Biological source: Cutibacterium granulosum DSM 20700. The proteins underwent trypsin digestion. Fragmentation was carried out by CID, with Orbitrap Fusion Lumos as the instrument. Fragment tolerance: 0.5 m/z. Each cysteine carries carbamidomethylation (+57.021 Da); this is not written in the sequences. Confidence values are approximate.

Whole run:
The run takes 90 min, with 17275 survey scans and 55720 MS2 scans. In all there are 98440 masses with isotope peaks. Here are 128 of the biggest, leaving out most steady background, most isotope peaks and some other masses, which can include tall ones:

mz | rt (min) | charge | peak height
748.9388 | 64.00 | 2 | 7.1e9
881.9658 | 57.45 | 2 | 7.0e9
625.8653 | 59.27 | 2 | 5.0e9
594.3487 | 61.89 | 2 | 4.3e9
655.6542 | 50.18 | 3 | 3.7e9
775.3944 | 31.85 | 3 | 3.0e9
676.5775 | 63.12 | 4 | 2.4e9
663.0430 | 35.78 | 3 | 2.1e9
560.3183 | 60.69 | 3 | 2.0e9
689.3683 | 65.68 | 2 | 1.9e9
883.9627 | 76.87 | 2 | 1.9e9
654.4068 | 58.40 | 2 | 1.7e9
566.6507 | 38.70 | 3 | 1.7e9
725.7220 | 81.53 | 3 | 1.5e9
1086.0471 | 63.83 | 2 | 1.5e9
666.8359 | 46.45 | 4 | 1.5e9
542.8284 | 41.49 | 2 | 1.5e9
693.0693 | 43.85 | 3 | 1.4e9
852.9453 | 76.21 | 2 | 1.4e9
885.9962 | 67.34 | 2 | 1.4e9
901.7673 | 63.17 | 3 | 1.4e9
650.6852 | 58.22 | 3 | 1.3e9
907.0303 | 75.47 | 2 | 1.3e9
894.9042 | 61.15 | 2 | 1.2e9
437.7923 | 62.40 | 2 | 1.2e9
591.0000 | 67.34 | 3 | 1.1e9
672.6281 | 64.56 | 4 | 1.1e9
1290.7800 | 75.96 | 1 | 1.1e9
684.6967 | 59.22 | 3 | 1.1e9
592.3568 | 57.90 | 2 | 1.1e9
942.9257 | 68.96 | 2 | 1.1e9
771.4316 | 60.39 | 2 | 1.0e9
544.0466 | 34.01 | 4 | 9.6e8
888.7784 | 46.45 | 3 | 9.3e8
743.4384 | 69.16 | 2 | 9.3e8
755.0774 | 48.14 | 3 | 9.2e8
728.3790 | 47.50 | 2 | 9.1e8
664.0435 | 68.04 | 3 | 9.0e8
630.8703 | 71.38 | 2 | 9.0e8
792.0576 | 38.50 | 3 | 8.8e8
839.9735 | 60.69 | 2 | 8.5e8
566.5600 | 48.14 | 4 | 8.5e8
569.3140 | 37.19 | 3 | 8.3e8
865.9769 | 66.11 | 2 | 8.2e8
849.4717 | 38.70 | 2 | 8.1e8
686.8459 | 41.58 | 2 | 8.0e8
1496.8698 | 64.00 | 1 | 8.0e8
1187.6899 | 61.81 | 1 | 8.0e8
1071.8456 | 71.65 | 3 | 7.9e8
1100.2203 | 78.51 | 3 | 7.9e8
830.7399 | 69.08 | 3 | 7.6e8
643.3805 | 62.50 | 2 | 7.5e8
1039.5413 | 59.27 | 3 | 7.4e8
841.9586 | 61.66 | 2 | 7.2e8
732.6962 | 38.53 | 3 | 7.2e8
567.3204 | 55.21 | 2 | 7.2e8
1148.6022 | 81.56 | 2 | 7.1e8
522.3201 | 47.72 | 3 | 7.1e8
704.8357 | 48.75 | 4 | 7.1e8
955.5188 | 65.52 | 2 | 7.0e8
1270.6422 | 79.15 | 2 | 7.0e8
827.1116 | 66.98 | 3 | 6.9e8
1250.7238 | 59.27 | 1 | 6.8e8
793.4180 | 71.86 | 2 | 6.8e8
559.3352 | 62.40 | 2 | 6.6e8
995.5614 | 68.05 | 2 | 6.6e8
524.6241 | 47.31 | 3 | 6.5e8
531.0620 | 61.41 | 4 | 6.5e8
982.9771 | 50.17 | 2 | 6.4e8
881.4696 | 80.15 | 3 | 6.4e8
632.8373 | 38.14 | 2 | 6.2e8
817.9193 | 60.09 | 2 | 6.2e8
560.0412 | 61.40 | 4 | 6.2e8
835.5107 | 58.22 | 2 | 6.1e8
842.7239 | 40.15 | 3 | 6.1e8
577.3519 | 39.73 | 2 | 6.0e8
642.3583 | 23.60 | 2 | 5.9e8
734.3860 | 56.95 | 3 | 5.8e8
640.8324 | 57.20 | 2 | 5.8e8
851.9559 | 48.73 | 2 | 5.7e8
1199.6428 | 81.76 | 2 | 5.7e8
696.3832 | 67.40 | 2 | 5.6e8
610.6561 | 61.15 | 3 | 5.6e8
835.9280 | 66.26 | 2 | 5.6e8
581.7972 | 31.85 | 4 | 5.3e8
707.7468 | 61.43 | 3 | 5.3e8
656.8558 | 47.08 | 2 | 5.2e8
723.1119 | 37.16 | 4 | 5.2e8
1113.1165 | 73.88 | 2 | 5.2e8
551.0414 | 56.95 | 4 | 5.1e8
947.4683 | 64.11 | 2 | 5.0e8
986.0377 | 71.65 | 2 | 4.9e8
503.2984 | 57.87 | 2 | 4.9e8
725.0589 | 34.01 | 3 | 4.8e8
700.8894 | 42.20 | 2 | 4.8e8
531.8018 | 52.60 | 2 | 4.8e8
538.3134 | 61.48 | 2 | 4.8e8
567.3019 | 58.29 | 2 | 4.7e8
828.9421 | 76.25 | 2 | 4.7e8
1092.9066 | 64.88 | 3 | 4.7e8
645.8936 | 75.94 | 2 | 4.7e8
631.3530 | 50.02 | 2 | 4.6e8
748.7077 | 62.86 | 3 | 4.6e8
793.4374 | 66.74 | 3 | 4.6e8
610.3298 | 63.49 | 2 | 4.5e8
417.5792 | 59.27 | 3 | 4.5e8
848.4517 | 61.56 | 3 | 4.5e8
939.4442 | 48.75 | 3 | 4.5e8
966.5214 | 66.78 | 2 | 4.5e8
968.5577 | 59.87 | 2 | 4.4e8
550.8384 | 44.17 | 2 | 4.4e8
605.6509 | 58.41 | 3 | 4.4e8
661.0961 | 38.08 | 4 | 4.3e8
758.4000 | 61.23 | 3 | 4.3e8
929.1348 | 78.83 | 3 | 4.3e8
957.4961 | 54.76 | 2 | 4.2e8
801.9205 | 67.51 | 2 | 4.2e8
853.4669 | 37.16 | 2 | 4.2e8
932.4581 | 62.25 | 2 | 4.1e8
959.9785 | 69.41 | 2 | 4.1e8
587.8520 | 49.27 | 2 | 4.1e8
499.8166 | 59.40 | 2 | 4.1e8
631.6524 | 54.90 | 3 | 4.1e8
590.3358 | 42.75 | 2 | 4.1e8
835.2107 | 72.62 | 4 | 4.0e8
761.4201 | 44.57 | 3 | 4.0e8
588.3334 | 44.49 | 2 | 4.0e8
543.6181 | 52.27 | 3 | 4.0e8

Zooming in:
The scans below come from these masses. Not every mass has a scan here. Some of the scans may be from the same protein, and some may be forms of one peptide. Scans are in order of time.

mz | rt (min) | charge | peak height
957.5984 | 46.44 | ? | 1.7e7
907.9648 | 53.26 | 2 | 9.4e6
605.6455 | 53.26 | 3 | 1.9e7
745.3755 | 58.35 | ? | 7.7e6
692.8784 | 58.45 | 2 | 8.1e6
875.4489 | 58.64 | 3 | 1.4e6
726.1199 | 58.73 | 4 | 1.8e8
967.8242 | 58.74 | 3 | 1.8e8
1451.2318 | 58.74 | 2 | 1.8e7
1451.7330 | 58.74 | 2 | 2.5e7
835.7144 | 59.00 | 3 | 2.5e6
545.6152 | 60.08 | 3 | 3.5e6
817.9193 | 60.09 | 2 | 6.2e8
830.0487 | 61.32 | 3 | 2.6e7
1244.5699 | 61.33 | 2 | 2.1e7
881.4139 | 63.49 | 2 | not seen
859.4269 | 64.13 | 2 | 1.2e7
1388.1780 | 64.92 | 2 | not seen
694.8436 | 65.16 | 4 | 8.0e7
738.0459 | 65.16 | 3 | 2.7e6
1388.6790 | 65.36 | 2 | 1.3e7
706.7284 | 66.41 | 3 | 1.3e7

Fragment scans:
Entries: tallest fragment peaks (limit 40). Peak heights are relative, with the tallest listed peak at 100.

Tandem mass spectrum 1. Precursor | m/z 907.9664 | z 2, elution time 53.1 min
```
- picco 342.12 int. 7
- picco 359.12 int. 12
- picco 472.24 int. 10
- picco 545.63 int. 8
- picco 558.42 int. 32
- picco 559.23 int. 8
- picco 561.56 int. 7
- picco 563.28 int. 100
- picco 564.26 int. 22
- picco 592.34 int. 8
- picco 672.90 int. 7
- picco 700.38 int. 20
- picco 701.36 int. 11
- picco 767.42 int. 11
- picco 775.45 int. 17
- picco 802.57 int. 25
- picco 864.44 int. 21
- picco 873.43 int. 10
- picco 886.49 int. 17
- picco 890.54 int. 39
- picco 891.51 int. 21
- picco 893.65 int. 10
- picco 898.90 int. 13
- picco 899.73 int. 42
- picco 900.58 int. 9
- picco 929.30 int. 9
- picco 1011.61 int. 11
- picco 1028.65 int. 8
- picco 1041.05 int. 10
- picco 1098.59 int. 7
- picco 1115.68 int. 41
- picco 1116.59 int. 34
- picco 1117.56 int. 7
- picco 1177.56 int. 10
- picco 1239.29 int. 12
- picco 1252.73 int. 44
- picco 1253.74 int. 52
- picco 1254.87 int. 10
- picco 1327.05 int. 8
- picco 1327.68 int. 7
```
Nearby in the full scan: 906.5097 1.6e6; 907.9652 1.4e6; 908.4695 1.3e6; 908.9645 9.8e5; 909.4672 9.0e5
Putative peptide: NPFLLDSPRPDTTWR, probability 0.95
From: Pyruvate-flavodoxin oxidoreductase (L860_08700, A0A9X5R0A4)
Identified fragments:
563.28 y4
1252.73 b11
1115.68 y9
1116.59 y9 M+1
558.42 y9++
802.57 y13++
564.26 y4 M+1
700.38 b6
775.45 y6
898.90 parent-H2O++
359.12 b3
1011.61 y8-NH3
701.36 b6 M+1
472.24 b4
1028.65 y8
1098.59 y9-NH3
342.12 b3-NH3

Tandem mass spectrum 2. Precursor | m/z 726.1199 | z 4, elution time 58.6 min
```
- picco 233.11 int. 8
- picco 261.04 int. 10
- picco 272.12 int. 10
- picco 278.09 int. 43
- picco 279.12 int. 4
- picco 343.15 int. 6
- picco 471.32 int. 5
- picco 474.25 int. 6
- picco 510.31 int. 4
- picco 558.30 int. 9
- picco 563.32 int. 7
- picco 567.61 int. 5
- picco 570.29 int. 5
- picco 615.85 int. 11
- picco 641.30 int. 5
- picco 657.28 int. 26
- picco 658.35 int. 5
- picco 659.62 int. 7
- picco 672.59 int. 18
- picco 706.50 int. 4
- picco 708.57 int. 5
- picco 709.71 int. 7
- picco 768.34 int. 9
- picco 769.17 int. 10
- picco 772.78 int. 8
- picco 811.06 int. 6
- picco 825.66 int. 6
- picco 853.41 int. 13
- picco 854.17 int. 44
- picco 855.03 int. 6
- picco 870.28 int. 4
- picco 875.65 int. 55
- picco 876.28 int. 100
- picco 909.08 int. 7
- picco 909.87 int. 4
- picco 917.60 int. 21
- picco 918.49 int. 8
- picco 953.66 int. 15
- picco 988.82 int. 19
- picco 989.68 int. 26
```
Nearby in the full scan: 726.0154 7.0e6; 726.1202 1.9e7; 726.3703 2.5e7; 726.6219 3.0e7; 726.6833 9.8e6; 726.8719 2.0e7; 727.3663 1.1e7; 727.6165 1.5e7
Putative peptide: YNPVLAEDGKNPFLLDSPRPDTTWR, probability 0.99
From: Pyruvate-flavodoxin oxidoreductase (L860_08700, A0A9X5R0A4)
Identified fragments:
875.65 y23+++
278.09 b2
672.59 y11++
615.85 y10++
261.04 b2-NH3
558.30 y9++
563.32 y4
474.25 b4
343.15 y2-H2O
570.29 b5-NH3

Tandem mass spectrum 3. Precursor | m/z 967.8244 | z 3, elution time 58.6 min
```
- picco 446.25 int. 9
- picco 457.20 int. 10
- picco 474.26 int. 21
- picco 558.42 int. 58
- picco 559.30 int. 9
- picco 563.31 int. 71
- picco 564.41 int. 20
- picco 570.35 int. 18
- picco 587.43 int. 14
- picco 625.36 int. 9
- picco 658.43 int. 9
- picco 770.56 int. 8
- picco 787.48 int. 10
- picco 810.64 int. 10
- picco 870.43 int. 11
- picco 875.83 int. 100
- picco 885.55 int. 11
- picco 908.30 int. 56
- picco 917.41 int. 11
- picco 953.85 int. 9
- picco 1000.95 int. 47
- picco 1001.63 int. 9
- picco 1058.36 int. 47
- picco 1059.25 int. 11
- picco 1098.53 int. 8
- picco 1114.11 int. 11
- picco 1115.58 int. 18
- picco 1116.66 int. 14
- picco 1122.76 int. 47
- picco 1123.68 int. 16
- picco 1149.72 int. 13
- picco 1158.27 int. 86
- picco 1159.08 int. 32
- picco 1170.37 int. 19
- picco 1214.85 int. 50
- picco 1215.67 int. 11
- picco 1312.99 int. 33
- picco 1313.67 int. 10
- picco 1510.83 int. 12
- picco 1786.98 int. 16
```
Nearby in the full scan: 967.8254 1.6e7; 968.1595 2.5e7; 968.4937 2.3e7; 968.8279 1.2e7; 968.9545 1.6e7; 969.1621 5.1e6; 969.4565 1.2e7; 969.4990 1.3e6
Same neutral mass as scan 2, in a different charge state and at about the same time. Shared peaks include scan 2's b4, y4, y9++ and y23+++.
Putative peptide: YNPVLAEDGKNPFLLDSPRPDTTWR, probability 0.90
From: Pyruvate-flavodoxin oxidoreductase (L860_08700, A0A9X5R0A4)
Identified fragments:
875.83 y23+++
1158.27 y20++
563.31 y4
558.42 y9++
908.30 y15++
1214.85 y21++
1000.95 y17++
1122.76 y19++
1058.36 y18++
1312.99 y23++
474.26 b4
564.41 y4 M+1
1170.37 b21++
1115.58 y9
570.35 b5-NH3
1786.98 b16
1116.66 y9 M+1
587.43 b5
457.20 b4-NH3
787.48 b7
446.25 a4
658.43 b6
1098.53 y9-NH3

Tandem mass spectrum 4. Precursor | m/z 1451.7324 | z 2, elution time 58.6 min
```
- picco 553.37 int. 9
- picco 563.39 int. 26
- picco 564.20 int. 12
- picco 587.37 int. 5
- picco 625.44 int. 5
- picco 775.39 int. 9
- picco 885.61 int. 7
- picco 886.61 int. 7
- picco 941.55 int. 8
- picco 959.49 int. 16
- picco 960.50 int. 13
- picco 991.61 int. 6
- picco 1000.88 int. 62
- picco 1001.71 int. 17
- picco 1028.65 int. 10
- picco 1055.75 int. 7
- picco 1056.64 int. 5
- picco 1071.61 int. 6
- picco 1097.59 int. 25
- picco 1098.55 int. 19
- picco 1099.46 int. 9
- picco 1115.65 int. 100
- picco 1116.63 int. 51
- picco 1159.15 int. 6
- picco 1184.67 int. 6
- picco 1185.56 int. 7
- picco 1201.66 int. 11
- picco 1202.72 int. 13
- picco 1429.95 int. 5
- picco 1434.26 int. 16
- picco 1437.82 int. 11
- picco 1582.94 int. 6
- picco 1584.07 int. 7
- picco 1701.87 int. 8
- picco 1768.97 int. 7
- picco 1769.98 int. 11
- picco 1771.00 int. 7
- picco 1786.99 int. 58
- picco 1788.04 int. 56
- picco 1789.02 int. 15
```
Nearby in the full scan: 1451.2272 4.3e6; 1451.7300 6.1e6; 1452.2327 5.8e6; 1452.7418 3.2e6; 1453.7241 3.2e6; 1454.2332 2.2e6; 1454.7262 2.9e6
Putative peptide: YNPVLAEDGKNPFLLDSPRPDTTWR with an M+1 precursor, probability 0.70; alternatively YNPVLAEDGKN[+0.9840]PFLLDSPRPDTTWR, probability 0.15
The 1 Da shift has two readings: isotope or deamidation.
From: Pyruvate-flavodoxin oxidoreductase (L860_08700, A0A9X5R0A4)
Identified fragments for the leading candidate:
1115.65 y9
1000.88 y17++
1786.99 b16
1788.04 b16 M+1
1116.63 y9 M+1
563.39 y4
1097.59 y9-H2O
1098.55 y9-H2O M+1
959.49 b9
564.20 y4 M+1
1769.98 b16-NH3
1201.66 b11
1028.65 y8
775.39 y6
941.55 b9-H2O
1771.00 b16-NH3 M+1
885.61 b8-NH3
1768.97 b16-H2O
1184.67 b11-NH3
991.61 y17-H2O++
587.37 b5

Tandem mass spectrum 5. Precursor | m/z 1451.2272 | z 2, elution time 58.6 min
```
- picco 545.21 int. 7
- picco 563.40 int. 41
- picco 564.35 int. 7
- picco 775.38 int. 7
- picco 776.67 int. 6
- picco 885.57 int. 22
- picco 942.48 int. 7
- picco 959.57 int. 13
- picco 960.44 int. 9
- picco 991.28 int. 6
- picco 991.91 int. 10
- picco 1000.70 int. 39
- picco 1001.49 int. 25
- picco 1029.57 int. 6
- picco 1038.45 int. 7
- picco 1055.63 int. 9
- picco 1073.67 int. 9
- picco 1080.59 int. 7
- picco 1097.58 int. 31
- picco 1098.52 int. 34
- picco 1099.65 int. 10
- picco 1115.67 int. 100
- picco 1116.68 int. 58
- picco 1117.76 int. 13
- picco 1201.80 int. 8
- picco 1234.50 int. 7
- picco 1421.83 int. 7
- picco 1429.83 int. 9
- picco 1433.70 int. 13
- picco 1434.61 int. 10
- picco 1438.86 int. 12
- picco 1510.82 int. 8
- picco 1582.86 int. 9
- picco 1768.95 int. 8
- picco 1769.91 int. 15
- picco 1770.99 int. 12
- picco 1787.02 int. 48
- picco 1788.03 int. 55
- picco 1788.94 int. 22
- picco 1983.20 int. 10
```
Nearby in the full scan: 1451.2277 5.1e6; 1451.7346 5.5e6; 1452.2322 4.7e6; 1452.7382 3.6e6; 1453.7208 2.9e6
Same neutral mass as scan 3, at another charge and at about the same time. Shared peaks include that scan's b16, y4, y9 and y17++.
Putative peptide: YNPVLAEDGKNPFLLDSPRPDTTWR, probability 0.90
From: Pyruvate-flavodoxin oxidoreductase (L860_08700, A0A9X5R0A4)
Identified fragments:
1115.67 y9
1116.68 y9 M+1
1788.03 b16 M+1
1787.02 b16
563.40 y4
1000.70 y17++
1097.58 y9-H2O
885.57 b8-NH3
1769.91 b16-NH3
959.57 b9
1438.86 y12-H2O
1770.99 b16-NH3 M+1
1983.20 y17-NH3
960.44 b9 M+1
1768.95 b16-H2O
1201.80 b11
942.48 b9-NH3
545.21 y4-H2O
564.35 y4 M+1
775.38 y6

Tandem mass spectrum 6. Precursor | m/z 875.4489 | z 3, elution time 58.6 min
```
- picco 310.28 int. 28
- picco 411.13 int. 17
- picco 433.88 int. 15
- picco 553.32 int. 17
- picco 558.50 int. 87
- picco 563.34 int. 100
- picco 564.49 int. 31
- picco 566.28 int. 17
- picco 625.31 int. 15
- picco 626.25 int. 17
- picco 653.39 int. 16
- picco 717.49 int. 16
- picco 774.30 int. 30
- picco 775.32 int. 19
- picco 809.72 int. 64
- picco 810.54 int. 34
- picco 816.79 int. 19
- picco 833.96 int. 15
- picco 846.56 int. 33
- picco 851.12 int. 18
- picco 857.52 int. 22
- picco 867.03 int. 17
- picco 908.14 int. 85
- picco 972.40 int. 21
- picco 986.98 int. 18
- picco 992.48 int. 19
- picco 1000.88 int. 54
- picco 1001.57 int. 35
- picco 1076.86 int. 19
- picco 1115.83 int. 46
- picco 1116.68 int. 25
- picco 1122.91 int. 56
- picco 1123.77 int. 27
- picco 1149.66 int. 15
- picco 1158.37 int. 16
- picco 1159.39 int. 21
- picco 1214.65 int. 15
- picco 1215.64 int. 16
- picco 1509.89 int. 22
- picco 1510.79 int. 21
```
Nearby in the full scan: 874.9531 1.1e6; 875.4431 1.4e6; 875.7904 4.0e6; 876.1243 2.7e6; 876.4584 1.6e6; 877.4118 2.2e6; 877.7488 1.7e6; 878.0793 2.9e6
Against scan 5, the neutral mass is about 277.11 Da lighter. Recurring here: that scan's y4 and y17++. Shifted by that mass: that scan's b16 to 1509.89 (b14 here).
Putative peptide: PVLAEDGKNPFLLDSPRPDTTWR, probability 0.90
From: Pyruvate-flavodoxin oxidoreductase (L860_08700, A0A9X5R0A4)
Identified fragments:
563.34 y4
558.50 y9++
908.14 y15++
1122.91 y19++
1000.88 y17++
564.49 y4 M+1
310.28 b3
1509.89 b14
972.40 y16++
1510.79 b14 M+1
851.12 y14++
1158.37 y20++
625.31 b6
1214.65 y21++

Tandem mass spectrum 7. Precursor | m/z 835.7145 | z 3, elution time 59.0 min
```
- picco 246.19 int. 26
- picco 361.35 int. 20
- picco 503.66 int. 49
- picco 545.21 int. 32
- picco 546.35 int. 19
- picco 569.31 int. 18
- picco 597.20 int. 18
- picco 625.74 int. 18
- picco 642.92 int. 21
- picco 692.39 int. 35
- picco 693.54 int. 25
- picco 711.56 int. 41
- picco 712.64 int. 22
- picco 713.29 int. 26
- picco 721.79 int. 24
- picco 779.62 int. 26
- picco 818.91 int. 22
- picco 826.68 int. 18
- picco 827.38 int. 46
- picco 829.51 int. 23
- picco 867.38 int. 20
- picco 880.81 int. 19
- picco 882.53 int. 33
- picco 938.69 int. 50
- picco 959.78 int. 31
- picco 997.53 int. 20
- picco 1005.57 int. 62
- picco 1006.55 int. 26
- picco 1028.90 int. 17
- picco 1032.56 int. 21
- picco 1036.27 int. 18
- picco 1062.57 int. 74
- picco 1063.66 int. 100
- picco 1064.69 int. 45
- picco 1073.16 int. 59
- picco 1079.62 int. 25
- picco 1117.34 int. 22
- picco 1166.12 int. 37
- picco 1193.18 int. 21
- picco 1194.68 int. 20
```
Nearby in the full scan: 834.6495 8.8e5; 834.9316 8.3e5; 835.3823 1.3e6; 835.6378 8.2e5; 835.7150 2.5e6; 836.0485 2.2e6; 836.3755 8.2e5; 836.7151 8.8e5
Putative peptide: KWQEYEQM[+15.9949]ATMGPESFAIDAR with an M+1 precursor, probability 0.55; alternatively KWQEYEQMATM[+15.9949]GPESFAIDAR with an M+1 precursor, probability 0.35
Same sequence; the site is what is uncertain.
From: Pyruvate-flavodoxin oxidoreductase (L860_08700, A0A9X5R0A4)
Identified fragments for the leading candidate:
1063.66 b18-H2O++
1062.57 y10
1005.57 y9
692.39 y6
545.21 y5
246.19 y2
779.62 y7
1006.55 y9 M+1
713.29 b11-NH3++ or b11-H2O++
721.79 b11++
829.51 parent-H2O+++
361.35 y3
597.20 y11++

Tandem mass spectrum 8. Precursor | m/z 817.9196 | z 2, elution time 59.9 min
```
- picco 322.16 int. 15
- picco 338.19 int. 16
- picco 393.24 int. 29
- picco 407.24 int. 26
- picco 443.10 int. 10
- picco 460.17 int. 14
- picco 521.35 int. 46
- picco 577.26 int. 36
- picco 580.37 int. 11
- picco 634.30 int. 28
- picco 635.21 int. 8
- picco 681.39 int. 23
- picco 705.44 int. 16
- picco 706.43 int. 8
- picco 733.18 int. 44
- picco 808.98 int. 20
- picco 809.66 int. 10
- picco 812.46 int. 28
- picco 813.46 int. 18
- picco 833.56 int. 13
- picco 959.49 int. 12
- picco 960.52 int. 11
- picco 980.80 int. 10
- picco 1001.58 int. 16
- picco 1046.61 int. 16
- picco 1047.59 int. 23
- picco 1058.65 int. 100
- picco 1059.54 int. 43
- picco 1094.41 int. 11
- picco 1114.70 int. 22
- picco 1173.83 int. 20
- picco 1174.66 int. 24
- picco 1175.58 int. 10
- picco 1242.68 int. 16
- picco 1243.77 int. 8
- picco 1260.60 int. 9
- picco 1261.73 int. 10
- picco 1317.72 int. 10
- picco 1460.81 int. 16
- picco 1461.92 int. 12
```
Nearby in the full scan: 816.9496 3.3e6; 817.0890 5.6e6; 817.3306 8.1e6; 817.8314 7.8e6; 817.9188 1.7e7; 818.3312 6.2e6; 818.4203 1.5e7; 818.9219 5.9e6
Putative peptide: VAFGSDPQQALQAFR, probability 0.99
From: Pyruvate-flavodoxin oxidoreductase (L860_08700, A0A9X5R0A4)
Identified fragments:
1058.65 y9
521.35 y4
733.18 y13++
1059.54 y9 M+1
577.26 b6
393.24 y3
634.30 y5
1114.70 b11
808.98 parent-H2O++
705.44 y6
1001.58 b10
1460.81 b14
1242.68 b12
322.16 y2
833.56 y7
1461.92 b14 M+1
1317.72 y12
1260.60 y11
706.43 y6 M+1
635.21 y5 M+1

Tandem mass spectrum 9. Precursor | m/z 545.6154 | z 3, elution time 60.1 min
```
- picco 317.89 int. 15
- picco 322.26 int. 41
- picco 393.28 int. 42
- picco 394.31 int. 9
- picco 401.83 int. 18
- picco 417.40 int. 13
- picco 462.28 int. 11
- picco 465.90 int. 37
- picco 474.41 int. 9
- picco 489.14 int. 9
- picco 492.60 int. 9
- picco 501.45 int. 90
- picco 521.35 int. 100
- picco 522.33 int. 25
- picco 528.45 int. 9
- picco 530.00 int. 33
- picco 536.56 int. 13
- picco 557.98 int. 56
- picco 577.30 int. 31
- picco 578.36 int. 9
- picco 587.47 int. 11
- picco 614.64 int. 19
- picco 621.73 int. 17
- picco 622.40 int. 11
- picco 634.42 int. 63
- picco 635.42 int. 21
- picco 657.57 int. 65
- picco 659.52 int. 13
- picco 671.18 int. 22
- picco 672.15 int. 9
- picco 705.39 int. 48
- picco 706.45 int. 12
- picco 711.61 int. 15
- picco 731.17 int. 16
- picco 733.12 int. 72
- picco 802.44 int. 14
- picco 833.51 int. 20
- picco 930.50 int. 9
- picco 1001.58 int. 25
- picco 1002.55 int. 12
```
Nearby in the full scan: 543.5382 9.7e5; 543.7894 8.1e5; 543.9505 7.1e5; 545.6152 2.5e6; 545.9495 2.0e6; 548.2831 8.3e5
The same neutral mass as scan 8, in a different charge state and at about the same time. Recurring here: that scan's b10, y2, y3, y4, y5, y6, y7 and y13++.
Putative peptide: VAFGSDPQQALQAFR, probability 0.99
From: Pyruvate-flavodoxin oxidoreductase (L860_08700, A0A9X5R0A4)
Identified fragments:
521.35 y4
501.45 b10++
733.12 y13++
657.57 b13++
634.42 y5
557.98 b11++
705.39 y6
393.28 y3
322.26 y2
465.90 b9++
530.00 y9++
577.30 b6
1001.58 b10
522.33 y4 M+1
635.42 y5 M+1
833.51 y7
401.83 b8++
731.17 b14++
317.89 y5++
802.44 b8
659.52 y12++
417.40 y7++
706.45 y6 M+1
1002.55 b10 M+1
587.47 y10++
462.28 b5
930.50 b9
394.31 y3 M+1
578.36 b6 M+1

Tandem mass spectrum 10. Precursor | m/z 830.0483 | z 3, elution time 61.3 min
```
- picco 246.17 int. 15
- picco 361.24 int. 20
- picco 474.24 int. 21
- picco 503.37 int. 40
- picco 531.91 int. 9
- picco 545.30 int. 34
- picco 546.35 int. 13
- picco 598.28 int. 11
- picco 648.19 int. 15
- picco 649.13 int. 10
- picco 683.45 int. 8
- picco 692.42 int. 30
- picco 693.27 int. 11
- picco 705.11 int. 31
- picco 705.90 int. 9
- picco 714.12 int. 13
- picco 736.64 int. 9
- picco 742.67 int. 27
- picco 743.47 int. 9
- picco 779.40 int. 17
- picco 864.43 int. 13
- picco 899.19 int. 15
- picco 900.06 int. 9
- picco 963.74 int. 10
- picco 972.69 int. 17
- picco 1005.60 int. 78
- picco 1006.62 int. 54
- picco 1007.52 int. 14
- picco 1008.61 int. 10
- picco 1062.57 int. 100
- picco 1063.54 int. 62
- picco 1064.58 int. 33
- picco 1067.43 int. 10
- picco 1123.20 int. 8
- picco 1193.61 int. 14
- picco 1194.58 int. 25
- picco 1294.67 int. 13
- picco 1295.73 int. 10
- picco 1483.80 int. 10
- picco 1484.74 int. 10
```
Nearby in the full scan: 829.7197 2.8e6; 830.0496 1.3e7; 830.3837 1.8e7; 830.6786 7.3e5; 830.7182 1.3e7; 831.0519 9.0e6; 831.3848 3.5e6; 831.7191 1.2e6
Putative peptide: KWQEYEQMATMGPESFAIDAR, probability 0.99
From: Pyruvate-flavodoxin oxidoreductase (L860_08700, A0A9X5R0A4)
Identified fragments:
1062.57 y10
1005.60 y9
1063.54 y10 M+1
1006.62 y9 M+1
503.37 y9++
545.30 y5
705.11 b11-H2O++
692.42 y6
742.67 b12++
1194.58 b9
474.24 y4
361.24 y3
779.40 y7
972.69 b16++
648.19 y12++ or b10++
246.17 y2
899.19 b15++
1193.61 y11
864.43 b6
546.35 y5 M+1
714.12 b11++
1294.67 y12
693.27 y6 M+1
1483.80 b12
1484.74 b12 M+1
1295.73 y12 M+1
531.91 y10++
683.45 y13++

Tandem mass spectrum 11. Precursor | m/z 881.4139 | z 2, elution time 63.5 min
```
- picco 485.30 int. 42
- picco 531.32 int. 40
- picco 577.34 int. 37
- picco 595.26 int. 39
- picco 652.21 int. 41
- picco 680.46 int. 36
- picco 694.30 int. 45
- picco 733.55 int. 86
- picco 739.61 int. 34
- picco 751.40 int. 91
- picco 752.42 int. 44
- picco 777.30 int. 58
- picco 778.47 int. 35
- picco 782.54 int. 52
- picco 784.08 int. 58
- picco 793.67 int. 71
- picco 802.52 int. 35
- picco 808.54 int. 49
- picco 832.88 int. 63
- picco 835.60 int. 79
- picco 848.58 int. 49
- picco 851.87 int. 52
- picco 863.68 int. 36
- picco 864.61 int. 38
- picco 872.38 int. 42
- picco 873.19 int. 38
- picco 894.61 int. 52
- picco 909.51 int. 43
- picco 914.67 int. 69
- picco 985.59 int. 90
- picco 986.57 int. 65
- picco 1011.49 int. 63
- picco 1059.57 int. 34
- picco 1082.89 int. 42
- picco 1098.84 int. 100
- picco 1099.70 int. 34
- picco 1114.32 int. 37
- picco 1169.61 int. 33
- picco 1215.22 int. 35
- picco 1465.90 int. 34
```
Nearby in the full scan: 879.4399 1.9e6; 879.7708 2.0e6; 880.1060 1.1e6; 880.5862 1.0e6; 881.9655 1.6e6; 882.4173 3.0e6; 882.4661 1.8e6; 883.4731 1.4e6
Putative peptide: DM[+15.9949]AMQAIAYGSVYVAR, probability 0.50; alternatively DMAM[+15.9949]QAIAYGSVYVAR, probability 0.35
Same sequence; the site is what is uncertain.
From: Pyruvate-flavodoxin oxidoreductase (L860_08700, A0A9X5R0A4)
Identified fragments for the leading candidate:
1098.84 y10
751.40 y7
985.59 y9
914.67 y8
986.57 y9 M+1
1011.49 b9
777.30 b7
848.58 b8
694.30 y6
752.42 y7 M+1
872.38 parent-H2O++
778.47 b7 M+1
1099.70 y10 M+1
1169.61 y11

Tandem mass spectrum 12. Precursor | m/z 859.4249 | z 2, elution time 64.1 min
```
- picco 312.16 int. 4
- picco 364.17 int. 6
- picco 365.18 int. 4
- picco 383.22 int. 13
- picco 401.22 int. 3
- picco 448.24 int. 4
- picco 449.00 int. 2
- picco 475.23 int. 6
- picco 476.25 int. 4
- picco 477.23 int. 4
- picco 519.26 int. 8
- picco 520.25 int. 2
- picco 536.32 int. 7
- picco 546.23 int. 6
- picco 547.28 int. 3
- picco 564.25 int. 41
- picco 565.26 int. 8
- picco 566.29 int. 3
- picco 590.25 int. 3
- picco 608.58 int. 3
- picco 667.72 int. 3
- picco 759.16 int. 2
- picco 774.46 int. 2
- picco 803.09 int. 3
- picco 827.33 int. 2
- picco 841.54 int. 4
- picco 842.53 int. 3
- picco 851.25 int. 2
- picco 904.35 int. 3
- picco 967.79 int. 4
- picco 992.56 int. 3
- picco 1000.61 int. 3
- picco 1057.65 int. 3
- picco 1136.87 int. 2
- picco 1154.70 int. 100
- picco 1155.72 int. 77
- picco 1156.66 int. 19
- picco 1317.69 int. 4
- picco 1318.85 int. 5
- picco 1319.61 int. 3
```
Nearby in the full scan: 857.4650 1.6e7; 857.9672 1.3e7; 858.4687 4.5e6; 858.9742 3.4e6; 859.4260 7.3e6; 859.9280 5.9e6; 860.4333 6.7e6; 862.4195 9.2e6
Putative peptide: EAEAYPGPSLIIAYSH, probability 0.90
From: Pyruvate-flavodoxin oxidoreductase (L860_08700, A0A9X5R0A4)
Identified fragments:
1154.70 y11
1155.72 y11 M+1
564.25 b5
383.22 b4-H2O
565.26 b5 M+1
536.32 a5
546.23 b5-H2O
477.23 y4
312.16 b3-H2O
1317.69 y12
1000.61 y9
401.22 b4
1057.65 y10
590.25 y5

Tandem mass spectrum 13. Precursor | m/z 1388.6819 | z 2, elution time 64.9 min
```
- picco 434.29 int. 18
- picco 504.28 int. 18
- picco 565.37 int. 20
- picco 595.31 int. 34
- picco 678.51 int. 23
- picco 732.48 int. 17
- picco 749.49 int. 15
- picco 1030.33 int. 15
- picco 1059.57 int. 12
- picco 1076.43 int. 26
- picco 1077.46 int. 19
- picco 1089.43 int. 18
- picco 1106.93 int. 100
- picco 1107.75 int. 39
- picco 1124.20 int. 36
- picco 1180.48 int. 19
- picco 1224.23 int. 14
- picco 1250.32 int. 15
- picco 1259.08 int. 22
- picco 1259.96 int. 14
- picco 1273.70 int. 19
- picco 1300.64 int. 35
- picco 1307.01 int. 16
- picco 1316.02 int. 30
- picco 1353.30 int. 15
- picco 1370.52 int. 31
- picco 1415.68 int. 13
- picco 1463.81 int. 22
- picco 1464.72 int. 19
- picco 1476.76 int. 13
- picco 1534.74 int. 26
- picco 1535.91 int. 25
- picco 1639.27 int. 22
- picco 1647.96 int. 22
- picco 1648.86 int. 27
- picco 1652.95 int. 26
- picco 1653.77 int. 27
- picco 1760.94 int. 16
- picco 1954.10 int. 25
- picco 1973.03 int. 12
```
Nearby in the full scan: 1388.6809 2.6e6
Putative peptide: EAEAYPGPSLIIAYSHCIAHGYDLK with an M+1 precursor, probability 0.90
From: Pyruvate-flavodoxin oxidoreductase (L860_08700, A0A9X5R0A4)
Identified fragments:
1106.93 y20++
1300.64 y11
595.31 y5
1648.86 y14 M+1
1534.74 y13
1076.43 y9
1535.91 y13 M+1
1647.96 y14
1463.81 y12
1464.72 y12 M+1
1077.46 y9 M+1
732.48 y6
1760.94 y15
1059.57 y9-NH3
1973.03 b18

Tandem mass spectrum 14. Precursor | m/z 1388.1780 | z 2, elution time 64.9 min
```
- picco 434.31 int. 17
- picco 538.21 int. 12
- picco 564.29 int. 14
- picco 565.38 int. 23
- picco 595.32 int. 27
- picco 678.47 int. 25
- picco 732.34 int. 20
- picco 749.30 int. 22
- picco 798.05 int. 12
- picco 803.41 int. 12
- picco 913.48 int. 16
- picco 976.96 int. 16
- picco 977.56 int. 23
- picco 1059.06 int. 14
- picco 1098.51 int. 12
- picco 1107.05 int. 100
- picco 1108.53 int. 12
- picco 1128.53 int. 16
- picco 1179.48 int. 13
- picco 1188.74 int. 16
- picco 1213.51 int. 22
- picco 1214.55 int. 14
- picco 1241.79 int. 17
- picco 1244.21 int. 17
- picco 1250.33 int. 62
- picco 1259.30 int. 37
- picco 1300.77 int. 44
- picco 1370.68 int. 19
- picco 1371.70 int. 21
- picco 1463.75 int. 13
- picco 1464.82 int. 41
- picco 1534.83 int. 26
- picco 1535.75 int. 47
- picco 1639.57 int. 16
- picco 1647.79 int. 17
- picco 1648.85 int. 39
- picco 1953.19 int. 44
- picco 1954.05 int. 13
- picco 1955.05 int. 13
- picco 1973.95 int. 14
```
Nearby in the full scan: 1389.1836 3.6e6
Compared with scan 12, the neutral mass is about 1057.51 Da heavier. The peaks in common include that scan's b5. Shifted by that mass: that scan's y4 to 1534.83 (y13 here), y5 to 1647.79 (y14 here).
Putative peptide: EAEAYPGPSLIIAYSHCIAHGYDLK, probability 0.90
From: Pyruvate-flavodoxin oxidoreductase (L860_08700, A0A9X5R0A4)
Identified fragments:
1107.05 y20++
1300.77 y11
595.32 y5
1534.83 y13
1213.51 y10
732.34 y6
1241.79 b12
1647.79 y14
1128.53 b11
1214.55 y10 M+1
564.29 b5
1463.75 y12
538.21 y4
803.41 y7

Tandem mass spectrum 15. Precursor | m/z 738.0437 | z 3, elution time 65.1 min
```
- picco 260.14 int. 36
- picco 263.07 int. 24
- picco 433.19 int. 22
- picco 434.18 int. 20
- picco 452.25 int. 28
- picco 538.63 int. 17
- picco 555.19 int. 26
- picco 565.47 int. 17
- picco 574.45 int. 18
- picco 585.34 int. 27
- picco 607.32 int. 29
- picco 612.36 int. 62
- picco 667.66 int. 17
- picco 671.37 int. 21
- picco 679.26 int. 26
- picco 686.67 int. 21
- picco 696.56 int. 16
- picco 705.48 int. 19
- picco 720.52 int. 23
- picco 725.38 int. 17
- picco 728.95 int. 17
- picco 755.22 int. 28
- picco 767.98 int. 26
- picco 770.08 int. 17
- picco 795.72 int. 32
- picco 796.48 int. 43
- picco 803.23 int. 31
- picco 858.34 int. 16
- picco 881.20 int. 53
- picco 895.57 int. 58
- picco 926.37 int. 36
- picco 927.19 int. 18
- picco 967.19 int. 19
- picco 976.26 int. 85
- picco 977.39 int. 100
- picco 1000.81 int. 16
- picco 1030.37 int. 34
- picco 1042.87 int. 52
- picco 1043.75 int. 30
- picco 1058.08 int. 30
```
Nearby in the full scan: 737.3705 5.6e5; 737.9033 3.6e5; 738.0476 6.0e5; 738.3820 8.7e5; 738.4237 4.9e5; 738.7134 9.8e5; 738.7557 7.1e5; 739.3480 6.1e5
Putative peptide: PGPSLIIAYSHCIAHGYDLK, probability 0.80
From: Pyruvate-flavodoxin oxidoreductase (L860_08700, A0A9X5R0A4), if the peptide is right
Identified fragments:
977.39 b18++
881.20 y15++
260.14 y2
803.23 y7
1058.08 y19++
607.32 y10++
452.25 b5
767.98 y13++
686.67 y18+++
705.48 b13++
565.47 b6
696.56 b13-H2O++

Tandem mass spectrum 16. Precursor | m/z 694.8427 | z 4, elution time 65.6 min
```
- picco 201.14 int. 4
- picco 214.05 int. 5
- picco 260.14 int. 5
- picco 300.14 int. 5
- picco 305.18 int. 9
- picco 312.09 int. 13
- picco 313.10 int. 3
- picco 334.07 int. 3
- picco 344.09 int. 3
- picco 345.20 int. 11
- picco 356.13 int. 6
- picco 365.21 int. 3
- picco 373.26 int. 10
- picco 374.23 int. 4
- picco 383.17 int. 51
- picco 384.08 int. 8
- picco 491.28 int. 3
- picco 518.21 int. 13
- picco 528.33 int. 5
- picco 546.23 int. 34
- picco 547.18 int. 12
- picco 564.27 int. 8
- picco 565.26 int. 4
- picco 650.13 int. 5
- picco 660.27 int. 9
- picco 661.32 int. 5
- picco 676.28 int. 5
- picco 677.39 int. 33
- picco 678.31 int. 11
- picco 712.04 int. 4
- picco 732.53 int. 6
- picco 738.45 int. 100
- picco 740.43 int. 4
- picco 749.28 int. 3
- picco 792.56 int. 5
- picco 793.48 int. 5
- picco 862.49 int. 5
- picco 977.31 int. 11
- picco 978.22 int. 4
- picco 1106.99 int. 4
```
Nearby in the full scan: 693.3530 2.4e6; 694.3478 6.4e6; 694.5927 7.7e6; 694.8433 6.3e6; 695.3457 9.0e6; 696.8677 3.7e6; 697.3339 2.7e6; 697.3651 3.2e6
Putative peptide: EAEAYPGPSLIIAYSHCIAHGYDLK with an M+1 precursor, probability 0.90
From: Pyruvate-flavodoxin oxidoreductase (L860_08700, A0A9X5R0A4)
Identified fragments:
738.45 b14++
383.17 b4-H2O
546.23 b5-H2O
312.09 b3-H2O
547.18 b5-H2O M+1
373.26 a4
384.08 b4-H2O M+1
564.27 b5
792.56 y21+++
260.14 y2
201.14 b2

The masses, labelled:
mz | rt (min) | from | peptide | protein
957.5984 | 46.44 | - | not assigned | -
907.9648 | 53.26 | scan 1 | NPFLLDSPRPDTTWR | Pyruvate-flavodoxin oxidoreductase (A0A9X5R0A4)
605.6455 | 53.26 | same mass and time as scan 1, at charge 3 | NPFLLDSPRPDTTWR | Pyruvate-flavodoxin oxidoreductase (A0A9X5R0A4)
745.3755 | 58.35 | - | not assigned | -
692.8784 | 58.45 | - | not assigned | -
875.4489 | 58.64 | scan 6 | PVLAEDGKNPFLLDSPRPDTTWR | Pyruvate-flavodoxin oxidoreductase (A0A9X5R0A4)
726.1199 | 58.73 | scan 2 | YNPVLAEDGKNPFLLDSPRPDTTWR | Pyruvate-flavodoxin oxidoreductase (A0A9X5R0A4)
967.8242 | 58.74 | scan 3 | YNPVLAEDGKNPFLLDSPRPDTTWR | Pyruvate-flavodoxin oxidoreductase (A0A9X5R0A4)
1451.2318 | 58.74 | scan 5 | YNPVLAEDGKNPFLLDSPRPDTTWR | Pyruvate-flavodoxin oxidoreductase (A0A9X5R0A4)
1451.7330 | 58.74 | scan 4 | YNPVLAEDGKNPFLLDSPRPDTTWR with an M+1 precursor (uncertain) | Pyruvate-flavodoxin oxidoreductase (A0A9X5R0A4)
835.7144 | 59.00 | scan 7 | KWQEYEQM[+15.9949]ATMGPESFAIDAR with an M+1 precursor (site uncertain) | Pyruvate-flavodoxin oxidoreductase (A0A9X5R0A4)
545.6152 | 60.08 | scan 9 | VAFGSDPQQALQAFR | Pyruvate-flavodoxin oxidoreductase (A0A9X5R0A4)
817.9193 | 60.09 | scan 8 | VAFGSDPQQALQAFR | Pyruvate-flavodoxin oxidoreductase (A0A9X5R0A4)
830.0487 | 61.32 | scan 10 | KWQEYEQMATMGPESFAIDAR | Pyruvate-flavodoxin oxidoreductase (A0A9X5R0A4)
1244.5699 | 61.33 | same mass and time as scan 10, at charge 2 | KWQEYEQMATMGPESFAIDAR | Pyruvate-flavodoxin oxidoreductase (A0A9X5R0A4)
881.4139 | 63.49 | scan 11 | DM[+15.9949]AMQAIAYGSVYVAR (site uncertain) | Pyruvate-flavodoxin oxidoreductase (A0A9X5R0A4)
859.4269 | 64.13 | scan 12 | EAEAYPGPSLIIAYSH | Pyruvate-flavodoxin oxidoreductase (A0A9X5R0A4)
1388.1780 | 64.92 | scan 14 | EAEAYPGPSLIIAYSHCIAHGYDLK | Pyruvate-flavodoxin oxidoreductase (A0A9X5R0A4)
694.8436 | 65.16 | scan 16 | EAEAYPGPSLIIAYSHCIAHGYDLK with an M+1 precursor | Pyruvate-flavodoxin oxidoreductase (A0A9X5R0A4)
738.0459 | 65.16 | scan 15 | PGPSLIIAYSHCIAHGYDLK (uncertain) | Pyruvate-flavodoxin oxidoreductase (A0A9X5R0A4), if the peptide is right
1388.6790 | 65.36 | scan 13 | EAEAYPGPSLIIAYSHCIAHGYDLK with an M+1 precursor | Pyruvate-flavodoxin oxidoreductase (A0A9X5R0A4)
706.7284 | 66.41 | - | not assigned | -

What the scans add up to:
- Scans 1, 2, 3, 4, 5, 6, 7, 8, 9, 10, 11, 12, 13, 14 and 16: 8 peptides of Pyruvate-flavodoxin oxidoreductase (L860_08700, A0A9X5R0A4). These scans cover residues 1035-1090, 1110-1134 and 1168-1188 of its 1199 residues. Scan 15 may belong here too.